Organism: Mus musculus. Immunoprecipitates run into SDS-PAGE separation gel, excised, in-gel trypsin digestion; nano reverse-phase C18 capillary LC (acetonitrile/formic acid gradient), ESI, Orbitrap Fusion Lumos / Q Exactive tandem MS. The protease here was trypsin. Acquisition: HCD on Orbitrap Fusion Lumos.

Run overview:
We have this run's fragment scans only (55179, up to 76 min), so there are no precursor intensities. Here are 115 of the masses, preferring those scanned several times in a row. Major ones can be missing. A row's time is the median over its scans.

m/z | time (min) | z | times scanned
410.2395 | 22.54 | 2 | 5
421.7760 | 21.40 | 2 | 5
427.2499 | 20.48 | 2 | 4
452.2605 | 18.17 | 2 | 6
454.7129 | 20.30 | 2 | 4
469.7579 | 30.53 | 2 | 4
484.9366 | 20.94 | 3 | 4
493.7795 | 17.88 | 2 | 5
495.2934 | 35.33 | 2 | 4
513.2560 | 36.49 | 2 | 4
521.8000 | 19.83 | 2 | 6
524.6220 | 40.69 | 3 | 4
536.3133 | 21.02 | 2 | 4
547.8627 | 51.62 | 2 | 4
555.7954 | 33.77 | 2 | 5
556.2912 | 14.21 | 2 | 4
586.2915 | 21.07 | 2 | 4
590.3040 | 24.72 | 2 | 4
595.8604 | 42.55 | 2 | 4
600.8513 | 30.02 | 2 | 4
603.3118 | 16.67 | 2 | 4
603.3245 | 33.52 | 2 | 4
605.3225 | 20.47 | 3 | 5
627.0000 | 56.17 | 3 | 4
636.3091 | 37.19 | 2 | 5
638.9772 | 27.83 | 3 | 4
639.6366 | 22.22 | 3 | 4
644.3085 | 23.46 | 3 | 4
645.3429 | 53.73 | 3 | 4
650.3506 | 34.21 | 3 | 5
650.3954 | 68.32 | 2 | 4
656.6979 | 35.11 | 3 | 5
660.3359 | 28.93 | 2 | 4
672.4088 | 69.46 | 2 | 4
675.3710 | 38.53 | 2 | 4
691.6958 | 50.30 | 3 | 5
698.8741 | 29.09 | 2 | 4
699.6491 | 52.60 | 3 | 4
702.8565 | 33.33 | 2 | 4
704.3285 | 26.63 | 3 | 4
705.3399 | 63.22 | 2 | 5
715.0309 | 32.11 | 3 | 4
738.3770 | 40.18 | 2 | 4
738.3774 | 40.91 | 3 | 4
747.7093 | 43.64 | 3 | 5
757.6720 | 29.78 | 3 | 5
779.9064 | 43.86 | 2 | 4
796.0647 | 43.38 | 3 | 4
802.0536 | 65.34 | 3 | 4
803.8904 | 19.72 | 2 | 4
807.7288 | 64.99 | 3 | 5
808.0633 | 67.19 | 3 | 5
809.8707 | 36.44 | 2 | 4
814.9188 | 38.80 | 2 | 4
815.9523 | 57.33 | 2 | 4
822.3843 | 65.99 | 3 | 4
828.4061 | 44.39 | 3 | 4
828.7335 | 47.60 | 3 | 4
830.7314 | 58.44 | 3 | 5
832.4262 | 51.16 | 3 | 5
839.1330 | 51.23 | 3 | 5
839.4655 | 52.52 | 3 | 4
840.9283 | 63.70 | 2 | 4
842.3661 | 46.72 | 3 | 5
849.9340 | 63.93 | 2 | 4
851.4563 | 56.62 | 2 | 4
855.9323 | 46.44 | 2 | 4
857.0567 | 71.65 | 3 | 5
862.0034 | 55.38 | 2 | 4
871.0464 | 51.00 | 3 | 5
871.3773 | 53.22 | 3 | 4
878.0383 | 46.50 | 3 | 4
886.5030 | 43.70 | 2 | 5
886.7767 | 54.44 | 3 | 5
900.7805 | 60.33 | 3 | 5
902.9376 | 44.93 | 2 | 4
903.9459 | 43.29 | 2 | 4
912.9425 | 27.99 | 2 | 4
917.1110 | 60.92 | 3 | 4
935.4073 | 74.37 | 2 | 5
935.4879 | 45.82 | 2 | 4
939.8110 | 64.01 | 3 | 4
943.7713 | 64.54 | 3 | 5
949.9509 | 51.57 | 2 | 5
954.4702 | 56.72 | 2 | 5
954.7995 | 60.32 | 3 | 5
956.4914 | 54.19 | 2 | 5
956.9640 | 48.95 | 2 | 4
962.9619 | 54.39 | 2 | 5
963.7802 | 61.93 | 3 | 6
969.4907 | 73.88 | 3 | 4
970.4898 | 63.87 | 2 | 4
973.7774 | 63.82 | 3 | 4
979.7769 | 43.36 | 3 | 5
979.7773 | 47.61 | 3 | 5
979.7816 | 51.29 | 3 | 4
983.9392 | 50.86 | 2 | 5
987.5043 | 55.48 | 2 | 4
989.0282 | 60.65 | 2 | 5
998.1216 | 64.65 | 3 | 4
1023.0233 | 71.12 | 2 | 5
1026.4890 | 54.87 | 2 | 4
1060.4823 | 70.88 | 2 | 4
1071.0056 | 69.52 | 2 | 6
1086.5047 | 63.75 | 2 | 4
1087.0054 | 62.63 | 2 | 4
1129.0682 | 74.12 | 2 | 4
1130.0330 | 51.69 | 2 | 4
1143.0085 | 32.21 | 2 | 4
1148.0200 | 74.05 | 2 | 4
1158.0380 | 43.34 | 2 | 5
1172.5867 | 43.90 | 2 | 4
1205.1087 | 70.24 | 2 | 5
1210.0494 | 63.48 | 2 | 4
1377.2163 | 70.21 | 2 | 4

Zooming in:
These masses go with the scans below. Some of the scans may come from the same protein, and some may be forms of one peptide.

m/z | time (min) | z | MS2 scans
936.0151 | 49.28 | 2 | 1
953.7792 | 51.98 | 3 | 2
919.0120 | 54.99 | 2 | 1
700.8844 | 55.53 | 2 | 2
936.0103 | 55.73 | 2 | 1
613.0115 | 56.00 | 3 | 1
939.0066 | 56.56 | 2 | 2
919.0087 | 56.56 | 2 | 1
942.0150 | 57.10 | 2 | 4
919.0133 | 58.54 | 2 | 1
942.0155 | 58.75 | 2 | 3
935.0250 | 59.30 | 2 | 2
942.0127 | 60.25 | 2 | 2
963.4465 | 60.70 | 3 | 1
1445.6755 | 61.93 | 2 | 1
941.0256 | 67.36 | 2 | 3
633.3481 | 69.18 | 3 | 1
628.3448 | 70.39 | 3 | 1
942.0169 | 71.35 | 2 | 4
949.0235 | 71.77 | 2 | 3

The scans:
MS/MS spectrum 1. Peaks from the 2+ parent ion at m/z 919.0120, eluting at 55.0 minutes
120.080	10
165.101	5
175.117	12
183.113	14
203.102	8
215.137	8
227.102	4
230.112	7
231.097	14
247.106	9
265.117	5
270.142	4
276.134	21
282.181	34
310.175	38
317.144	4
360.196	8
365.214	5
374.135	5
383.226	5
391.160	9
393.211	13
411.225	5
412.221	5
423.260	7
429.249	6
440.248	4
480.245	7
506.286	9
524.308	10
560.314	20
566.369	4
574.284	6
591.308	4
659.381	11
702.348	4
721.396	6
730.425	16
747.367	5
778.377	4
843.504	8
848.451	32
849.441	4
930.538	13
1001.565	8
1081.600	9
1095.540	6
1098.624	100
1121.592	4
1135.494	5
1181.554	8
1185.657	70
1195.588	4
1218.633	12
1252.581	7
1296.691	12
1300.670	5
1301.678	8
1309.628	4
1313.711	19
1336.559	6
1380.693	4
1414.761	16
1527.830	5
Candidate: D(-18.01)IVLTQSPASLAVSLGQR - 85%; alternatively other - 15%
Source protein: Ig kappa chain V-III region PC 2880/PC 1229 (P01654)
Matched peaks: y1 = 175.117, a2 = 183.113, int. LT = 215.137, int. TQ = 230.112, a3 = 282.181, b3 = 310.175, int. TQS = 317.144, y3 = 360.196, b4 = 423.260, int. PASLA = 440.248, b5 = 524.308, y5 = 560.314, y6 = 659.381, b7-H2O = 721.396, y7 = 730.425, y8 = 843.504, y9 = 930.538, y10 = 1001.565, y11-NH3 = 1081.600, y11 = 1098.624, y12 = 1185.657, y13-NH3 = 1296.691, y13 = 1313.711, y14 = 1414.761, y15 = 1527.830

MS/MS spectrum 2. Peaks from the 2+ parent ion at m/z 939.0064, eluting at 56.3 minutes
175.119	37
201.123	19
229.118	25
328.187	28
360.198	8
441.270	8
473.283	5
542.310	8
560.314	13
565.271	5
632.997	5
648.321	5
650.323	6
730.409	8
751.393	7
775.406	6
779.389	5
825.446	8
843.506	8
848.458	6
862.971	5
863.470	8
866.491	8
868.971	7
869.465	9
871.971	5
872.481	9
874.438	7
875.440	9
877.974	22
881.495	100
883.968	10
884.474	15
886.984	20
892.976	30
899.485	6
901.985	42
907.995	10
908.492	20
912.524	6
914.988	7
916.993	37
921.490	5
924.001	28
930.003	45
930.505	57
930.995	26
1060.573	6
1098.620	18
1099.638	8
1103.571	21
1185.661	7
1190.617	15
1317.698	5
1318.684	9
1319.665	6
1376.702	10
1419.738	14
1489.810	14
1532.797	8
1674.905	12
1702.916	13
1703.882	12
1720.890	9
Candidate: unidentified

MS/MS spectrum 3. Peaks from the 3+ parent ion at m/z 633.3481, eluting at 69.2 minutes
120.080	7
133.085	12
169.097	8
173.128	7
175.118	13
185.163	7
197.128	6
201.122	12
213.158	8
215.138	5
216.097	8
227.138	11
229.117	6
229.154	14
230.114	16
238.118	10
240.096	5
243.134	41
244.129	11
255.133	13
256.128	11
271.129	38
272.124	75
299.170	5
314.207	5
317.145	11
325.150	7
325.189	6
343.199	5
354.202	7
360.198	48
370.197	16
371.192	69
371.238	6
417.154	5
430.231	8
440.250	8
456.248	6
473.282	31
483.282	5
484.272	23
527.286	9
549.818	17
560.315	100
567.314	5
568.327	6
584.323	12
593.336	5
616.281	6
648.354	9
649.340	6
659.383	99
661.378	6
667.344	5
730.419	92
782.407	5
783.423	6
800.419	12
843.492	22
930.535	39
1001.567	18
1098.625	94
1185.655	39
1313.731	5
Relative to scan 1, the neutral mass is about 61.01 Da heavier. Recurring here: scan 1's y6, y7, y8, y9, y10, y11, y12 and y13. Moved by the same mass: that scan's b3 to 371.192, b4 to 484.272.
Candidate: (+43.01)-DIVLTQSPASLAVSLGQR - 70%; alternatively other - 30%
Source protein: Ig kappa chain V-III region PC 2880/PC 1229 (P01654), if the peptide is right
Matched peaks: int. PA = 169.097, int. SL-CO = 173.128, y1 = 175.118, int. IV-CO = 185.163, int. LT-H2O = 197.128, int. SL = 201.122, int. IV = 213.158, int. LT = 215.138, int. QS = 216.097, int. TQ = 230.114, int. SPA-H2O = 238.118, a2 = 244.129, int. SPA = 256.128, b2 = 272.124, int. LGQ = 299.170, int. VLT = 314.207, int. TQS = 317.145, a3 = 343.199, y3 = 360.198, b3 = 371.192, int. LTQS = 430.231, int. PASLA = 440.250, y4 = 473.282, b4 = 484.272, y11++ = 549.818, y5 = 560.315, b5-H2O = 567.314, y12-H2O++ = 584.323, y12++ = 593.336, y13-H2O++ = 648.354, y6 = 659.383, y7 = 730.419, b7-H2O = 782.407, b7 = 800.419, y8 = 843.492, y9 = 930.535, y10 = 1001.567, y11 = 1098.625, y12 = 1185.655, y13 = 1313.731

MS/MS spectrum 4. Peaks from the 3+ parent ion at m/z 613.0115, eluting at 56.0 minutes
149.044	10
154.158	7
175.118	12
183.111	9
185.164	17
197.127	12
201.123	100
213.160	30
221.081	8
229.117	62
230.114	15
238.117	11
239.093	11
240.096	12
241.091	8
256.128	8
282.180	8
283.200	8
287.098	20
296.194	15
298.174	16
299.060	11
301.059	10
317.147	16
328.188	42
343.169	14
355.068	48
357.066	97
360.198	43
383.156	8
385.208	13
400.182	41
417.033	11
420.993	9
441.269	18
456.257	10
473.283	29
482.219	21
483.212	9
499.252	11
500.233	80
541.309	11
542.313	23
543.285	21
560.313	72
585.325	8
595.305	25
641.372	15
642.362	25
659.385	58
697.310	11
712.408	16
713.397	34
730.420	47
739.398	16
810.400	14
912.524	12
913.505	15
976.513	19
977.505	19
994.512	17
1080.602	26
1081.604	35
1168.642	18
The same neutral mass as scan 1, at another charge. A modification may sit on another residue here, which would move the fragments between the two sites. Shared peaks include that scan's y1, y3, y5, y6 and y7.
Candidate: DIVLTQSPAS(-18.01)LAVSLGQR - 75%; alternatively DIVLTQS(-18.01)PASLAVSLGQR - 10%; alternatively other - 15%
Source protein: Ig kappa chain V-III region PC 2880/PC 1229 (P01654)
Matched peaks under the best match: y1 = 175.118, int. S(-18.01)L = 183.111, int. IV-CO = 185.164, a2 = 201.123, int. IV = 213.160, b2 = 229.117, int. TQ = 230.114, int. PAS(-18.01) = 238.117, int. SPA = 256.128, int. TQS = 317.147, b3 = 328.188, y3-NH3 = 343.169, y3 = 360.198, b4 = 441.269, y4-NH3 = 456.257, y4 = 473.283, b5 = 542.313, y5-NH3 = 543.285, y5 = 560.313, y6-H2O = 641.372, y6-NH3 = 642.362, y6 = 659.385, y7-H2O = 712.408, y7-NH3 = 713.397, y7 = 730.420, b7-H2O = 739.398, y9 = 912.524, b10-H2O = 976.513, b10-NH3 = 977.505, b10 = 994.512, y11 = 1080.602

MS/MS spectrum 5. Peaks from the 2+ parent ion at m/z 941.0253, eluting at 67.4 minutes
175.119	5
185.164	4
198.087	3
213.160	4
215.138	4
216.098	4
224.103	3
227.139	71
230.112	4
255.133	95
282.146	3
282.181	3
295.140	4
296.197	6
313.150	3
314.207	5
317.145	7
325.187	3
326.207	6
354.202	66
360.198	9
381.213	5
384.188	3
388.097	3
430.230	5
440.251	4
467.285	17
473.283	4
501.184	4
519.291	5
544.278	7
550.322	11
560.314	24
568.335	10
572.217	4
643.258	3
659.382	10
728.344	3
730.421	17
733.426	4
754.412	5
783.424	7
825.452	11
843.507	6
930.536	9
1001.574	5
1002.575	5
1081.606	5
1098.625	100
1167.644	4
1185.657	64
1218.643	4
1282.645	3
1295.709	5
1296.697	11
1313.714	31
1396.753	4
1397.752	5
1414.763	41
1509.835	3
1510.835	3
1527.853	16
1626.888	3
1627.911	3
Against scan 1, the neutral mass is about 44.03 Da heavier. The peaks in common include that scan's y8, y9, y10, y11, y12, y13, y14 and y15. Moved by the same mass: that scan's b3 to 354.202, b4 to 467.285, b5 to 568.335.
Candidate: (+26.02)-DIVLTQSPASLAVSLGQR - 85%; alternatively other - 15%
Source protein: Ig kappa chain V-III region PC 2880/PC 1229 (P01654)
Matched peaks: y1 = 175.119, int. IV-CO = 185.164, int. QS-H2O = 198.087, int. IV = 213.160, int. LT = 215.138, int. QS = 216.098, a2 = 227.139, int. TQ = 230.112, b2 = 255.133, int. QSP-H2O = 295.140, int. VLT-H2O = 296.197, int. QSP = 313.150, int. VLT = 314.207, int. TQS = 317.145, a3 = 326.207, b3 = 354.202, y3 = 360.198, int. QSPA = 384.188, int. LTQS = 430.230, int. PASLA = 440.251, b4 = 467.285, y4 = 473.283, b5-H2O = 550.322, y5 = 560.314, b5 = 568.335, y6 = 659.382, y7 = 730.421, b7 = 783.424, y8 = 843.507, y9 = 930.536, y10 = 1001.574, y10 13C = 1002.575, y11-NH3 = 1081.606, y11 = 1098.625, y12-H2O = 1167.644, y12 = 1185.657, y13-H2O = 1295.709, y13-NH3 = 1296.697, y13 = 1313.714, y14-H2O = 1396.753, y14-H2O 13C = 1397.752, y14 = 1414.763, y15-H2O = 1509.835, y15-H2O 13C = 1510.835, y15 = 1527.853

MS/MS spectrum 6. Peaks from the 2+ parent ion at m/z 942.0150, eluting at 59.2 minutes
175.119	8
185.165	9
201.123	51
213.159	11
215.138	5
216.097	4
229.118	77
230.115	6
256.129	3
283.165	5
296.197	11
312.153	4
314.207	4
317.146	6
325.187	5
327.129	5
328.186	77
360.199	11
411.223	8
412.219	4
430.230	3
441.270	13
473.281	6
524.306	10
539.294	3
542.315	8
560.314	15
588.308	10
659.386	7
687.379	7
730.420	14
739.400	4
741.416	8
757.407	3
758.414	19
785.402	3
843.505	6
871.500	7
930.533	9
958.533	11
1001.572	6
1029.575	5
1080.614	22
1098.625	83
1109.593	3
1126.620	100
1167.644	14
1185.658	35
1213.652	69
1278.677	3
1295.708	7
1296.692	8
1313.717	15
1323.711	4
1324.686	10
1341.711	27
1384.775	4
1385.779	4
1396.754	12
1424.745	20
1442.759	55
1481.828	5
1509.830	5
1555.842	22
Candidate: DIVLTQSPAS(+27.99)LAVSLGQR - 45%; alternatively DIVLTQSPASLAVS(+27.99)LGQR - 40%; alternatively other - 15%
Source protein: Ig kappa chain V-III region PC 2880/PC 1229 (P01654), if the peptide is right
Matched peaks under the best match: y1 = 175.119, int. IV-CO = 185.165, a2 = 201.123, int. IV = 213.159, int. LT = 215.138, int. QS = 216.097, b2 = 229.118, int. TQ = 230.115, int. SPA = 256.129, int. VLT-H2O = 296.197, int. VLT = 314.207, int. TQS = 317.146, b3 = 328.186, y3 = 360.199, int. LTQS = 430.230, b4 = 441.270, y4 = 473.281, b5-H2O = 524.306, b5 = 542.315, y5 = 560.314, y6 = 659.386, y7 = 730.420, b7-H2O = 739.400, b7 = 757.407, y8 = 843.505, y9 = 958.533, y10 = 1029.575, y11-NH3 = 1109.593, y11 = 1126.620, y12 = 1213.652, b13 = 1323.711, y13-NH3 = 1324.686, y13 = 1341.711, y14-H2O = 1424.745, y14 = 1442.759, y15 = 1555.842

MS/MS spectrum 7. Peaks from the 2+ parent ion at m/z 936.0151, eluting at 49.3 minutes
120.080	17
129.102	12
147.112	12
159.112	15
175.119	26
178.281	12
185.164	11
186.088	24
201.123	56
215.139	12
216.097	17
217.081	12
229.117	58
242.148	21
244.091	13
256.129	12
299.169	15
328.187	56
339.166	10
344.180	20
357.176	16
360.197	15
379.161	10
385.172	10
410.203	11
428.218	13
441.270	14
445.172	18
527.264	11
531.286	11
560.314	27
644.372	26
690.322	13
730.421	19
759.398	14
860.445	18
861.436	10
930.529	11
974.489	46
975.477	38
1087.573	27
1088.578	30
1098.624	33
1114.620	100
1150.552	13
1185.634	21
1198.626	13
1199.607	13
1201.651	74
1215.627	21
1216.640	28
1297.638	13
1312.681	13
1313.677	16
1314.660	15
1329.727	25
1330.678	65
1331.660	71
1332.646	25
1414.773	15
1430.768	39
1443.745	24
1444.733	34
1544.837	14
Relative to scan 5, this peptide measures about 10.02 Da lighter. Recurring here: scan 5's y1, y3, y5, y7 and y9.
Candidate: DIVLTQSP(+15.99)ASLAVSLGQR - 75%; alternatively other - 25%
Source protein: Ig kappa chain V-III region PC 2880/PC 1229 (P01654), if the peptide is right
Matched peaks: y1 = 175.119, a2 = 201.123, b2 = 229.117, int. LGQ = 299.169, b3 = 328.187, y3 = 360.197, b4 = 441.270, y5 = 560.314, y7 = 730.421, y9 = 930.529, y11 = 1114.620, y12 = 1201.651, y13-NH3 = 1312.681, y13-NH3 13C = 1313.677, y13 = 1329.727, y14 = 1430.768

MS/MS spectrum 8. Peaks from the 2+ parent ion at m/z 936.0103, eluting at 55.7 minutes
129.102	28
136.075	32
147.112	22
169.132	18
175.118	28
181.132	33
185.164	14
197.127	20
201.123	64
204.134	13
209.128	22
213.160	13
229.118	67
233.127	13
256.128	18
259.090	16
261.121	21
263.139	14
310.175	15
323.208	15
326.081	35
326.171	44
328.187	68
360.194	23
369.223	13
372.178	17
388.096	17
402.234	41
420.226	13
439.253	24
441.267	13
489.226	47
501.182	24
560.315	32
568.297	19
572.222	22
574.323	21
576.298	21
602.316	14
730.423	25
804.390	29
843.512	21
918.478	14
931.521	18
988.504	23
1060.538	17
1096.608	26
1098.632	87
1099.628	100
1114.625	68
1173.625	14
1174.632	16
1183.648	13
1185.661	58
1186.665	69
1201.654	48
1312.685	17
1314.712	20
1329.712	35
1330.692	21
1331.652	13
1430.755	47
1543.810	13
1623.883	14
Against scan 5, this peptide measures about 10.03 Da lighter. Recurring here: scan 5's y1, y3, y5, y7 and y8.
Candidate: DIVLTQSP(+15.99)ASLAVSLGQR - 70%; alternatively other - 30%
Source protein: Ig kappa chain V-III region PC 2880/PC 1229 (P01654), if the peptide is right
Matched peaks: y1 = 175.118, a2 = 201.123, b2 = 229.118, b3-H2O = 310.175, b3 = 328.187, y3 = 360.194, b4 = 441.267, y5 = 560.315, y7 = 730.423, y8 = 843.512, y11-H2O = 1096.608, y11 = 1114.625, y12-H2O = 1183.648, y12 = 1201.654, y13-NH3 = 1312.685, y13 = 1329.712, y14 = 1430.755

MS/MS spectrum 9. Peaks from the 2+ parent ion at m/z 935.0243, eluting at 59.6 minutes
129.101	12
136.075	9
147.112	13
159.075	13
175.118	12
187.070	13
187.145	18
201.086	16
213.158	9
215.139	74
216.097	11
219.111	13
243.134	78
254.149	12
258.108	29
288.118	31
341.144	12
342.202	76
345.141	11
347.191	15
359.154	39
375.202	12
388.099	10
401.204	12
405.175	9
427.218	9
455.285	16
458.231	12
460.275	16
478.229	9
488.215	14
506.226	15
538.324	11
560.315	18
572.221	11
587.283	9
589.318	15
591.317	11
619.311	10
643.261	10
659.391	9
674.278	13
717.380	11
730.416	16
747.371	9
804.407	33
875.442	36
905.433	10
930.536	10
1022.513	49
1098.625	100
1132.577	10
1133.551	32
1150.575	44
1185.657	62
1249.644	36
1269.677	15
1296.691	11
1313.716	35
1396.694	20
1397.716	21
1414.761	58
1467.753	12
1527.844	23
Candidate: no confident match

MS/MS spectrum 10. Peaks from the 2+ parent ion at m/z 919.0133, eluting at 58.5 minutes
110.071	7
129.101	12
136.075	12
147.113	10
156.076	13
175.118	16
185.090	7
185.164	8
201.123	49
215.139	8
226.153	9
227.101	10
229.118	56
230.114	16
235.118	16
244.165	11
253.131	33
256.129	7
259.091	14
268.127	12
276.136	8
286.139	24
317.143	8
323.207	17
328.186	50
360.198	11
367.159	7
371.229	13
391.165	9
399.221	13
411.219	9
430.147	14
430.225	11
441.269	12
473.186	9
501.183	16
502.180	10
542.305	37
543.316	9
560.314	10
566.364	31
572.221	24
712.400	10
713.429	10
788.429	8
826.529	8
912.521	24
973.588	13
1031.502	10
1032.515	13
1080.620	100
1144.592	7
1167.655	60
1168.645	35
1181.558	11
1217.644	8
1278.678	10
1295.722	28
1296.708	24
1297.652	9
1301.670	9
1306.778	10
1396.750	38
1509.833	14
Candidate: DIVLTQSPASLAVS(-18.01)LGQR - 85%; alternatively other - 15%
Source protein: Ig kappa chain V-III region PC 2880/PC 1229 (P01654)
Matched peaks: y1 = 175.118, int. SP = 185.090, a2 = 201.123, int. LT = 215.139, b2 = 229.118, int. TQ = 230.114, int. SPA = 256.129, int. TQS = 317.143, b3 = 328.186, y3 = 360.198, int. SLAV = 371.229, b4 = 441.269, y5 = 542.305, y7 = 712.400, y9 = 912.521, y11 = 1080.620, y12 = 1167.655, b13-NH3 = 1278.678, b13 = 1295.722, y14 = 1396.750, y15 = 1509.833

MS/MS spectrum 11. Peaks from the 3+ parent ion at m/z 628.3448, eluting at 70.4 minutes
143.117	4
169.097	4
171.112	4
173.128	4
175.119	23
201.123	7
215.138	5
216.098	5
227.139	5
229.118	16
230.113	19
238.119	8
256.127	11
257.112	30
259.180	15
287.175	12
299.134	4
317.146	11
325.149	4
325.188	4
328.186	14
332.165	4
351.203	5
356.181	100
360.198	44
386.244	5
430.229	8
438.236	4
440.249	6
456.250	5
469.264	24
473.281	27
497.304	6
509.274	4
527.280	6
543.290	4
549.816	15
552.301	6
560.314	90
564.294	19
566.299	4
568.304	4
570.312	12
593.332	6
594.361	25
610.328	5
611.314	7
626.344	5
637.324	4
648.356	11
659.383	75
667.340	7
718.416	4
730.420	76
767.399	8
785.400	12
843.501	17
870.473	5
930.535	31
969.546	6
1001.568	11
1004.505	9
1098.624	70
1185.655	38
Relative to scan 5, this peptide measures about 1.98 Da heavier. The peaks in common include scan 5's y5, y6, y7, y8, y9, y10, y11 and y12. Shifted by that mass: that scan's b2 to 257.112, b3 to 356.181, b4 to 469.264, b5 to 570.312, b7 to 785.400.
Candidate: (+27.99)-DIVLTQSPASLAVSLGQR - 80%; alternatively other - 20%
Source protein: Ig kappa chain V-III region PC 2880/PC 1229 (P01654), if the peptide is right
Matched peaks: int. AV-CO = 143.117, int. PA = 169.097, int. AV = 171.112, int. SL-CO = 173.128, y1 = 175.119, int. SL = 201.123, int. LT = 215.138, int. QS = 216.098, a2 = 229.118, int. TQ = 230.113, int. SPA-H2O = 238.119, int. SPA = 256.127, b2 = 257.112, int. TQS-H2O = 299.134, int. TQS = 317.146, a3 = 328.186, b3 = 356.181, y3 = 360.198, int. LTQS = 430.229, int. PASLA = 440.249, b4 = 469.264, y4 = 473.281, y5-NH3 = 543.290, y11++ = 549.816, b5-H2O = 552.301, y5 = 560.314, b5 = 570.312, y12++ = 593.332, y13-H2O++ = 648.356, y6 = 659.383, y7 = 730.420, b7-H2O = 767.399, b7 = 785.400, y8 = 843.501, y9 = 930.535, y10 = 1001.568, y11 = 1098.624, y12 = 1185.655

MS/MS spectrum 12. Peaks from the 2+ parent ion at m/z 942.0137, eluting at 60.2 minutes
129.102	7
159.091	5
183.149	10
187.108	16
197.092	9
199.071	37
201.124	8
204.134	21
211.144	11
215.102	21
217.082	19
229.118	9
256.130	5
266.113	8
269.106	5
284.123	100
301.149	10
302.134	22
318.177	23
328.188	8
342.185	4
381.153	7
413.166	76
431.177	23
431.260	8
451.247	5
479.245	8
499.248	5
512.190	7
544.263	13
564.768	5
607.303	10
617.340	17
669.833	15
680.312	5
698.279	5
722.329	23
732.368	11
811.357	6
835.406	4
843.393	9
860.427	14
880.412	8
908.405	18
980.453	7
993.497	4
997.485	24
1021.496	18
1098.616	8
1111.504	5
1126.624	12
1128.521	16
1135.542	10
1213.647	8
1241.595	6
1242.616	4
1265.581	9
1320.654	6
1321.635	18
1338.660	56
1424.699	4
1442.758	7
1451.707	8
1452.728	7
Candidate: DIVLTQSPASLAVS(+27.99)LGQR - 15%; alternatively DIVLTQSPAS(+27.99)LAVSLGQR - 15%; alternatively DIVLTQS(+27.99)PASLAVSLGQR - 10%; alternatively other - 60%
Source protein: Ig kappa chain V-III region PC 2880/PC 1229 (P01654), if the peptide is right
Matched peaks under the best match: a2 = 201.124, b2 = 229.118, b3 = 328.188, y3-H2O = 342.185, y11 = 1126.624, y12 = 1213.647, y14 = 1442.758

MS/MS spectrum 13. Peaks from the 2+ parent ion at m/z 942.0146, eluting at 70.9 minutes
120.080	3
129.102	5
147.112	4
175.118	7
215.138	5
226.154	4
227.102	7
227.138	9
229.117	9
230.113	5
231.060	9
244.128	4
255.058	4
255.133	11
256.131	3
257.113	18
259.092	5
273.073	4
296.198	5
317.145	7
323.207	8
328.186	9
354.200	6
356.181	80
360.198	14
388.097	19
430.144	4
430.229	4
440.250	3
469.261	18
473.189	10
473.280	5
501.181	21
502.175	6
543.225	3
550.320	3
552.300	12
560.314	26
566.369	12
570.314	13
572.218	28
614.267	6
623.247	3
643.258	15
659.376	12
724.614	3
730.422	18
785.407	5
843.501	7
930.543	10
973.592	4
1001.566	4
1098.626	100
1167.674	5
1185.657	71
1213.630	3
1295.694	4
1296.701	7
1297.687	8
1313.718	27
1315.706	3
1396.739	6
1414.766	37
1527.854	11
Relative to scan 5, this peptide measures about 1.98 Da heavier. The peaks in common include that scan's y8, y9, y10, y11, y12, y13, y14 and y15. Moved by the same mass: scan 5's b2 to 257.113, b3 to 356.181, b4 to 469.261, b5 to 570.314, b7 to 785.407.
Candidate: (+27.99)-DIVLTQSPASLAVSLGQR - 85%; alternatively other - 15%
Source protein: Ig kappa chain V-III region PC 2880/PC 1229 (P01654)
Matched peaks: y1 = 175.118, int. LT = 215.138, a2 = 229.117, int. TQ = 230.113, b2 = 257.113, int. TQS = 317.145, a3 = 328.186, b3 = 356.181, y3 = 360.198, int. LTQS = 430.229, int. PASLA = 440.250, b4 = 469.261, y4 = 473.280, b5-H2O = 552.300, y5 = 560.314, b5 = 570.314, y6 = 659.376, y7 = 730.422, b7 = 785.407, y8 = 843.501, y9 = 930.543, y10 = 1001.566, y11 = 1098.626, y12 = 1185.657, y13-H2O = 1295.694, y13-NH3 = 1296.701, y13 = 1313.718, y14-H2O = 1396.739, y14 = 1414.766, y15 = 1527.854

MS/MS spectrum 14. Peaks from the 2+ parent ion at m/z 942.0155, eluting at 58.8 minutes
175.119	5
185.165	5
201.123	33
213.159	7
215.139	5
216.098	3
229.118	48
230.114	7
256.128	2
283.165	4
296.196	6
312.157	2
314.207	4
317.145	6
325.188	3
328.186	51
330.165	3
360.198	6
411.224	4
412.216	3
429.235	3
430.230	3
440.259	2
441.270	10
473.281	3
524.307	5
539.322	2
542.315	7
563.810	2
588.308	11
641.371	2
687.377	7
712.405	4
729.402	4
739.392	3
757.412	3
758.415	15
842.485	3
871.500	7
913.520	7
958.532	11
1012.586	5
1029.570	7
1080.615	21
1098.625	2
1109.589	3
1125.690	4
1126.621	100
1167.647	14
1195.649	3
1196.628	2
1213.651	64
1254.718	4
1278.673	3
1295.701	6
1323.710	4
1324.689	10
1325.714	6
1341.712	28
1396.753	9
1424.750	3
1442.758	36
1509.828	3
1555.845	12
Same precursor as scan 13, but 12 min earlier. A modification may sit on another residue here, which would move the fragments between the two sites. Recurring here: scan 13's y1, y3 and y4.
Candidate: DIVLTQSPASLAVS(+27.99)LGQR - 90%
Source protein: Ig kappa chain V-III region PC 2880/PC 1229 (P01654)
Matched peaks: y1 = 175.119, int. IV-CO = 185.165, a2 = 201.123, int. IV = 213.159, int. LT = 215.139, int. QS = 216.098, b2 = 229.118, int. TQ = 230.114, int. SPA = 256.128, int. VLT-H2O = 296.196, int. VLT = 314.207, int. TQS = 317.145, b3 = 328.186, y3 = 360.198, int. LTQS = 430.230, b4 = 441.270, y4 = 473.281, b5-H2O = 524.307, int. PASLAV = 539.322, b5 = 542.315, y11++ = 563.810, y5 = 588.308, y6 = 687.377, b7-H2O = 739.392, b7 = 757.412, y7 = 758.415, y8 = 871.500, y9 = 958.532, y10 = 1029.570, y11-NH3 = 1109.589, y11 = 1126.621, y12-H2O = 1195.649, y12-NH3 = 1196.628, y12 = 1213.651, y13-H2O = 1323.710, y13-NH3 = 1324.689, y13 = 1341.712, y14-H2O = 1424.750, y14 = 1442.758, y15 = 1555.845

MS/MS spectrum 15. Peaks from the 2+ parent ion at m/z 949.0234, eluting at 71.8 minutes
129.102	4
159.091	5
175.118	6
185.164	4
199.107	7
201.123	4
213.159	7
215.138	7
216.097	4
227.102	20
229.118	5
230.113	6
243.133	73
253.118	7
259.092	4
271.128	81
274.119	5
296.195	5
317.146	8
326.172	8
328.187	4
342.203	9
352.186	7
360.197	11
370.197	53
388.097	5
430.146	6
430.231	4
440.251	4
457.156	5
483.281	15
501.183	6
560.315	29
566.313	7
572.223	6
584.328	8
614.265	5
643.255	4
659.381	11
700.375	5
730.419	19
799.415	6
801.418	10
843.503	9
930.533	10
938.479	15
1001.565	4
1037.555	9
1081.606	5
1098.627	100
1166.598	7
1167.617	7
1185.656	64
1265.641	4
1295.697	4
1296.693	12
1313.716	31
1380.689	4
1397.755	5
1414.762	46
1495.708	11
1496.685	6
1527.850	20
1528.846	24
Relative to scan 13, this peptide measures about 14.02 Da heavier. Recurring here: scan 13's y8, y9, y10, y11, y12, y13, y14 and y15. Shifted by that mass: scan 13's b2 to 271.128, b3 to 370.197, b4 to 483.281, b5 to 584.328, b7 to 799.415.
Candidate: (+42.01)-DIVLTQSPASLAVSLGQR - 99%
Source protein: Ig kappa chain V-III region PC 2880/PC 1229 (P01654)
Matched peaks: y1 = 175.118, int. IV-CO = 185.164, int. SL = 201.123, int. IV = 213.159, int. LT = 215.138, int. QS = 216.097, int. TQ = 230.113, a2 = 243.133, b2-H2O = 253.118, b2 = 271.128, int. TQS = 317.146, a3 = 342.203, b3-H2O = 352.186, y3 = 360.197, b3 = 370.197, int. LTQS = 430.231, int. PASLA = 440.251, b4 = 483.281, y5 = 560.315, b5-H2O = 566.313, b5 = 584.328, y6 = 659.381, y7 = 730.419, b7 = 799.415, y8 = 843.503, y9 = 930.533, y10 = 1001.565, y11-NH3 = 1081.606, y11 = 1098.627, b11 = 1167.617, y12 = 1185.656, y13-H2O = 1295.697, y13-NH3 = 1296.693, y13 = 1313.716, y14 = 1414.762, y15 = 1527.850, y15 13C = 1528.846
Another precursor seems to contribute: DDPEVQFSWFVDDVEVHTAQTQPR (3+), giving b4 = 457.156, y6 = 700.375, y7 = 801.418, y8 = 938.479, y12 = 1380.689, y13 = 1495.708

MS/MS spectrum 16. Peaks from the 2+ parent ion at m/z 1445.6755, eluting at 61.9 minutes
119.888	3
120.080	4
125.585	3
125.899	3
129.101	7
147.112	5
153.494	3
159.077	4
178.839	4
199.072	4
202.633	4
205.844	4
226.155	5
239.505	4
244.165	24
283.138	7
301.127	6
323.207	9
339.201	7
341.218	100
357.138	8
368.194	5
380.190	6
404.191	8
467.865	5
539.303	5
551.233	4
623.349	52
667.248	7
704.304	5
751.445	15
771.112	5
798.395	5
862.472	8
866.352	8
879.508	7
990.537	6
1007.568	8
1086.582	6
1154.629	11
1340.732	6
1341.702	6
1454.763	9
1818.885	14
Candidate: ASQSVSTSSYSYM(+15.99)HWYQQKPGQPPK via the M+2 peak - 80%; alternatively ASQSVSTSSYSYMHW(+15.99)YQQKPGQPPK via the M+2 peak - 5%; alternatively other - 15%
Source protein: a variant or close relative of Ig kappa chain V-III region PC 2880/PC 1229 (P01654)
Matched peaks under the best match: y1-H2O = 129.101, y1 = 147.112, b2 = 159.077, y2-H2O = 226.155, y2 = 244.165, int. PGQ = 283.138, y3-H2O = 323.207, y3 = 341.218, b4-NH3 = 357.138, int. PGQP = 380.190, y6 = 623.349, y7 = 751.445, y8-NH3 = 862.472, y8 = 879.508, y9-NH3 = 990.537, y9 = 1007.568

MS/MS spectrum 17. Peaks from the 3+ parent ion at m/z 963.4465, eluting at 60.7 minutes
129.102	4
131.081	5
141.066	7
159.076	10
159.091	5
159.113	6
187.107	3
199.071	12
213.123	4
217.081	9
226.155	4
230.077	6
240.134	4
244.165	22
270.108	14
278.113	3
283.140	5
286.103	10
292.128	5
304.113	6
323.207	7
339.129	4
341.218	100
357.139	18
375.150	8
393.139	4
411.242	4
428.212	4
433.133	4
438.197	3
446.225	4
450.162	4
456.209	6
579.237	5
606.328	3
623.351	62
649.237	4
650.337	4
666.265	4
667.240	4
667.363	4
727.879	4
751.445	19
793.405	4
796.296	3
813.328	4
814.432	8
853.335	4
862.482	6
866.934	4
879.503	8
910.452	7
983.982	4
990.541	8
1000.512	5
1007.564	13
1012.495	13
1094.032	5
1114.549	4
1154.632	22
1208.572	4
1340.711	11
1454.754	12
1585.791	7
Candidate: ASQSVSTSSYSYM(+15.99)HWYQQKPGQPPK - 90%
Source protein: a variant or close relative of Ig kappa chain V-III region PC 2880/PC 1229 (P01654)
Matched peaks: y1-H2O = 129.102, a2 = 131.081, b2-H2O = 141.066, b2 = 159.076, W immonium = 159.091, int. SV-CO = 159.113, int. SV = 187.107, y2-H2O = 226.155, y2 = 244.165, b3-NH3 = 270.108, int. PGQ = 283.140, int. YQ = 292.128, y3-H2O = 323.207, y3 = 341.218, b4-NH3 = 357.139, b5-NH3 = 456.209, y6-NH3 = 606.328, y6 = 623.351, y7 = 751.445, y8-NH3 = 862.482, y8 = 879.503, y9-NH3 = 990.541, y9 = 1007.564

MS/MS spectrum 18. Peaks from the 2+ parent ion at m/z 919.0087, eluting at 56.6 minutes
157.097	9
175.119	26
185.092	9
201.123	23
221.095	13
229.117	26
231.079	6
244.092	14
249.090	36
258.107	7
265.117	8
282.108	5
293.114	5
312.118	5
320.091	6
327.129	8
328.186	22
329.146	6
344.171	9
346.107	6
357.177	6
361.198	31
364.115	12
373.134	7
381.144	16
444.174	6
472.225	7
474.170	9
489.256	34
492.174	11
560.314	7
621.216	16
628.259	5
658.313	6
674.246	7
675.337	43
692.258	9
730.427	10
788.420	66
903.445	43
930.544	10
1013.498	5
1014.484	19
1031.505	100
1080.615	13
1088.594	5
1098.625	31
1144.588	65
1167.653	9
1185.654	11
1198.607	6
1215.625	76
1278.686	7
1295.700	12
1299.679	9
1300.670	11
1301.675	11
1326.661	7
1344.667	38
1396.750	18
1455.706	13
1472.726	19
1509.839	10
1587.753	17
Same precursor as scan 1, but 2 min later. A modification may sit on another residue here, which would move the fragments between the two sites. Shared peaks include scan 1's y1, y5, y7, y9 and y11.
Candidate: DIVLTQS(-18.01)PASLAVSLGQR - 70%; alternatively DIVLT(-18.01)QSPASLAVSLGQR - 5%; alternatively other - 25%
Source protein: Ig kappa chain V-III region PC 2880/PC 1229 (P01654), if the peptide is right
Matched peaks under the best match: y1 = 175.119, a2 = 201.123, b2 = 229.117, b3 = 328.186, y5 = 560.314, y7 = 730.427, y9 = 930.544, y11-H2O = 1080.615, y11 = 1098.625, y12 = 1167.653, y13-NH3 = 1278.686, y13 = 1295.700, y14 = 1396.750, y15 = 1509.839

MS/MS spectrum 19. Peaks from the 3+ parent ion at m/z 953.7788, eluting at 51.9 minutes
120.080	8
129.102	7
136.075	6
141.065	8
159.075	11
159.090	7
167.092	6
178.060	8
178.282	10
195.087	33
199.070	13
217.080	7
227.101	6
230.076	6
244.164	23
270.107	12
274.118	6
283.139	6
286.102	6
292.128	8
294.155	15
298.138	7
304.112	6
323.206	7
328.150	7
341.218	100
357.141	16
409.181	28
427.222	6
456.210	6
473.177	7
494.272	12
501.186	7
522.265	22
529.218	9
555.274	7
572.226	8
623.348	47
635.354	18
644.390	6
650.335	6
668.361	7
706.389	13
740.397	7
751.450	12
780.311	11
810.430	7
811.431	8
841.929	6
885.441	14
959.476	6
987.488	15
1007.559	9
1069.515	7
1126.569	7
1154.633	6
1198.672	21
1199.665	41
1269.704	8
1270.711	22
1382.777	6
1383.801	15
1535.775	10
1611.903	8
Candidate: ASQ(+0.98)SVDFDGDSFMNWYQQKPGQPPK via the M+1 peak - 70%; alternatively ASQSVDFDGDSFMNWYQQKPGQPPK via the M+2 peak - 15%; alternatively other - 15%
Source protein: a variant or close relative of Ig kappa chain V-III region PC 2880/PC 1229 (P01654)
Matched peaks under the best match: F immonium = 120.080, y1-H2O = 129.102, Y immonium = 136.075, b2-H2O = 141.065, b2 = 159.075, W immonium = 159.090, y2 = 244.164, b3-H2O = 270.107, int. PGQ = 283.139, int. SQ(+0.98)S-H2O = 286.102, int. SQ(+0.98)S = 304.112, y3-H2O = 323.206, y3 = 341.218, b4-H2O = 357.141, b5-H2O = 456.210, y6 = 623.348, y7 = 751.450, y9 = 1007.559

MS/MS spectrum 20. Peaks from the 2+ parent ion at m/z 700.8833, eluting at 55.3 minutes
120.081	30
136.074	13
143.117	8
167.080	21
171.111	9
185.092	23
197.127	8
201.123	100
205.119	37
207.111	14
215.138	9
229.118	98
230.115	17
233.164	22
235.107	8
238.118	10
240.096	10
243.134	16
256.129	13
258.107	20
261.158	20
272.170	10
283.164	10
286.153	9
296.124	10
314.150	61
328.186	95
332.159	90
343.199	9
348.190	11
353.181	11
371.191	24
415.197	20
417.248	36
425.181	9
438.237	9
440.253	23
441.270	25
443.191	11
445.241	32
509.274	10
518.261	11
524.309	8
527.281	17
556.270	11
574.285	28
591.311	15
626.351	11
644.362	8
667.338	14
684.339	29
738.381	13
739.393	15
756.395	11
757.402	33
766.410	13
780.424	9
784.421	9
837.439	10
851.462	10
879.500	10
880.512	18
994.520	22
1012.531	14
Against scan 10, the neutral mass is about 436.26 Da lighter. The peaks in common include scan 10's b2, b3 and b4. Moved by the same mass: that scan's y11 to 644.362 (y7 here).
Candidate: DIVLTQSPASLAVS - 85%; alternatively other - 15%
Source protein: Ig kappa chain V-III region PC 2880/PC 1229 (P01654)
Matched peaks: a2 = 201.123, y2 = 205.119, b2 = 229.118, int. SPA-H2O = 238.118, int. SPA = 256.129, b3 = 328.186, int. LTQ = 343.199, int. PASLA = 440.253, b4 = 441.270, b5-H2O = 524.309, y7-H2O = 626.351, y7 = 644.362, b7-H2O = 739.393, b7 = 757.402, b8-NH3 = 837.439, b10-H2O = 994.520, b10 = 1012.531

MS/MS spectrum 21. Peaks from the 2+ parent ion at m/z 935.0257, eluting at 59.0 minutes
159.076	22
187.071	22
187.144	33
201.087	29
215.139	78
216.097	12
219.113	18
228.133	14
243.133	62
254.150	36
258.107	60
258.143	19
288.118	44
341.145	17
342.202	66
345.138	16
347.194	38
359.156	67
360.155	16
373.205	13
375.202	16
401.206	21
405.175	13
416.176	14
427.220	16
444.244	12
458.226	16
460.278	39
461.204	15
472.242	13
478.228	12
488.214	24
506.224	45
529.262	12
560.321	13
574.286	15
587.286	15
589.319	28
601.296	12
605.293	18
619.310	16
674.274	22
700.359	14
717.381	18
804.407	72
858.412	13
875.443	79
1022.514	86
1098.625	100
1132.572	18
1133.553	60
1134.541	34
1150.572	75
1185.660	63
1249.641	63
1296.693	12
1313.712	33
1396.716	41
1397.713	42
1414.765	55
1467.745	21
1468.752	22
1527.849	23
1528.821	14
Candidate: no peptide assigned

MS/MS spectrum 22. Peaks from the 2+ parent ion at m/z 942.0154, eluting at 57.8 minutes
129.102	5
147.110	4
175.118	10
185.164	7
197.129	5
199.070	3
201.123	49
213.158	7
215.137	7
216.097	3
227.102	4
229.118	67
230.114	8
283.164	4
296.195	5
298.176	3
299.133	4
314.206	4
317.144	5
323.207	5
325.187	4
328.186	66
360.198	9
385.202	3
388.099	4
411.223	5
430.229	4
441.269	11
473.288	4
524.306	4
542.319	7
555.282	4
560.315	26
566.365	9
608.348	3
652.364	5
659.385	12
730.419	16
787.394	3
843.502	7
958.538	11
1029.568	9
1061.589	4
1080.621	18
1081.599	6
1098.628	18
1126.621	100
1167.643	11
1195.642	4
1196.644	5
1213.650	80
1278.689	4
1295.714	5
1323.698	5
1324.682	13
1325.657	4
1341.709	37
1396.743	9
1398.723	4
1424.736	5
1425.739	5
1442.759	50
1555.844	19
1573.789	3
Same precursor as scan 14. A modification may sit on another residue here, which would move the fragments between the two sites. Shared peaks include scan 14's y4, y9, y10, y11, y12, y13, y14 and y15.
Candidate: DIVLTQSPAS(+27.99)LAVSLGQR - 90%
Source protein: Ig kappa chain V-III region PC 2880/PC 1229 (P01654)
Matched peaks: y1 = 175.118, int. IV-CO = 185.164, int. LT-H2O = 197.129, a2 = 201.123, int. IV = 213.158, int. LT = 215.137, int. QS = 216.097, b2 = 229.118, int. TQ = 230.114, int. VLT-H2O = 296.195, int. TQS-H2O = 299.133, int. VLT = 314.206, int. TQS = 317.144, b3 = 328.186, y3 = 360.198, int. LTQS = 430.229, b4 = 441.269, y4 = 473.288, b5-H2O = 524.306, b5 = 542.319, y5 = 560.315, b6-H2O = 652.364, y6 = 659.385, y7 = 730.419, y8 = 843.502, y9 = 958.538, y10 = 1029.568, y11 = 1126.621, y12-H2O = 1195.642, y12-H2O 13C = 1196.644, y12 = 1213.650, a13 = 1295.714, b13 = 1323.698, y13-NH3 = 1324.682, y13 = 1341.709, y14-H2O = 1424.736, y14-NH3 = 1425.739, y14 = 1442.759, y15 = 1555.844

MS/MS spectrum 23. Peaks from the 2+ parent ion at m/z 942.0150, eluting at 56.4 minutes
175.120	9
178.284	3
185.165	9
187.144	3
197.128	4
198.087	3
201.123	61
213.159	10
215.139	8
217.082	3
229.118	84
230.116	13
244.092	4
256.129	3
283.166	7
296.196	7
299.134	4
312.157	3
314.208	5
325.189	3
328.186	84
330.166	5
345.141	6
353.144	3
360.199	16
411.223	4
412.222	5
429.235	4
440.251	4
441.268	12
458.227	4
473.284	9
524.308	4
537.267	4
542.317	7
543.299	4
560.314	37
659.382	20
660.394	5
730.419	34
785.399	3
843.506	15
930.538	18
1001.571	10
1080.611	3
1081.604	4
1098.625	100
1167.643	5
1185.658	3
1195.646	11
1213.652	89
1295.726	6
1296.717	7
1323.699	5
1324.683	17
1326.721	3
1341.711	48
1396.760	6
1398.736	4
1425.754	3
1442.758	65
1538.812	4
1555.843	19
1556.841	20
The same precursor as scan 13, but 14 min earlier. A modification may sit on another residue here, which would move the fragments between the two sites. Shared peaks include that scan's y4, y5, y6, y7, y8, y9, y10 and y11.
Candidate: DIVLTQS(+27.99)PASLAVSLGQR - 90%
Source protein: Ig kappa chain V-III region PC 2880/PC 1229 (P01654)
Matched peaks: y1 = 175.120, int. IV-CO = 185.165, int. LT-CO = 187.144, int. LT-H2O = 197.128, a2 = 201.123, int. IV = 213.159, int. LT = 215.139, b2 = 229.118, int. TQ = 230.116, int. QS(+27.99) = 244.092, int. PAS = 256.129, int. VLT-H2O = 296.196, int. VLT = 314.208, b3 = 328.186, int. TQS(+27.99) = 345.141, y3 = 360.199, int. PASLA = 440.251, b4 = 441.268, int. LTQS(+27.99) = 458.227, y4 = 473.284, b5-H2O = 524.308, b5 = 542.317, y5 = 560.314, y6 = 659.382, y7 = 730.419, b7 = 785.399, y8 = 843.506, y9 = 930.538, y10 = 1001.571, y11-H2O = 1080.611, y11-NH3 = 1081.604, y11 = 1098.625, y12-H2O = 1195.646, y12 = 1213.652, y13-NH3 = 1324.683, y13 = 1341.711, y14 = 1442.758, y15-NH3 = 1538.812, y15 = 1555.843, y15 13C = 1556.841

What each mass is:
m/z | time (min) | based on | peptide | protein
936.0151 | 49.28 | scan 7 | DIVLTQSP(+15.99)ASLAVSLGQR (uncertain) | Ig kappa chain V-III region PC 2880/PC 1229 (P01654), if the peptide is right
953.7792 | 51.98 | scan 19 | ASQ(+0.98)SVDFDGDSFMNWYQQKPGQPPK via the M+1 peak (uncertain) | a variant or close relative of Ig kappa chain V-III region PC 2880/PC 1229 (P01654)
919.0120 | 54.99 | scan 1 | D(-18.01)IVLTQSPASLAVSLGQR | Ig kappa chain V-III region PC 2880/PC 1229 (P01654)
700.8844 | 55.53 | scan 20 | DIVLTQSPASLAVS | Ig kappa chain V-III region PC 2880/PC 1229 (P01654)
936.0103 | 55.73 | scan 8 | DIVLTQSP(+15.99)ASLAVSLGQR (uncertain) | Ig kappa chain V-III region PC 2880/PC 1229 (P01654), if the peptide is right
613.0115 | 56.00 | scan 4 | DIVLTQSPAS(-18.01)LAVSLGQR (site uncertain) | Ig kappa chain V-III region PC 2880/PC 1229 (P01654)
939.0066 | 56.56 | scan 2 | not assigned | -
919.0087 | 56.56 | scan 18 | DIVLTQS(-18.01)PASLAVSLGQR (uncertain) | Ig kappa chain V-III region PC 2880/PC 1229 (P01654), if the peptide is right
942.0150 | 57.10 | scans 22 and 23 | DIVLTQS(+27.99)PASLAVSLGQR | Ig kappa chain V-III region PC 2880/PC 1229 (P01654)
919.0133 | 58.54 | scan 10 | DIVLTQSPASLAVS(-18.01)LGQR | Ig kappa chain V-III region PC 2880/PC 1229 (P01654)
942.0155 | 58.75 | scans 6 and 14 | DIVLTQSPASLAVS(+27.99)LGQR | Ig kappa chain V-III region PC 2880/PC 1229 (P01654)
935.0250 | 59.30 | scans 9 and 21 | not assigned | -
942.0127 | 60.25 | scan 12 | DIVLTQSPASLAVS(+27.99)LGQR (only a guess) | Ig kappa chain V-III region PC 2880/PC 1229 (P01654), if the peptide is right
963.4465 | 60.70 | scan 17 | ASQSVSTSSYSYM(+15.99)HWYQQKPGQPPK | a variant or close relative of Ig kappa chain V-III region PC 2880/PC 1229 (P01654)
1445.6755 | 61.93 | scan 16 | ASQSVSTSSYSYM(+15.99)HWYQQKPGQPPK via the M+2 peak (site uncertain) | a variant or close relative of Ig kappa chain V-III region PC 2880/PC 1229 (P01654)
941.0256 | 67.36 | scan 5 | (+26.02)-DIVLTQSPASLAVSLGQR | Ig kappa chain V-III region PC 2880/PC 1229 (P01654)
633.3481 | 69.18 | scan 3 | (+43.01)-DIVLTQSPASLAVSLGQR (uncertain) | Ig kappa chain V-III region PC 2880/PC 1229 (P01654), if the peptide is right
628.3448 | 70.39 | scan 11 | (+27.99)-DIVLTQSPASLAVSLGQR (uncertain) | Ig kappa chain V-III region PC 2880/PC 1229 (P01654), if the peptide is right
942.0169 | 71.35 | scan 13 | (+27.99)-DIVLTQSPASLAVSLGQR | Ig kappa chain V-III region PC 2880/PC 1229 (P01654)
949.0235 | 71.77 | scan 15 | (+42.01)-DIVLTQSPASLAVSLGQR | Ig kappa chain V-III region PC 2880/PC 1229 (P01654)

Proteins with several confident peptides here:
- Scans 1, 4, 5, 10, 13, 14, 15, 16, 17, 19, 20, 22 and 23: 4 peptides of Ig kappa chain V-III region PC 2880/PC 1229 (P01654) or of its close relatives. Scans 3, 6, 7, 8, 11, 12 and 18 may belong here too.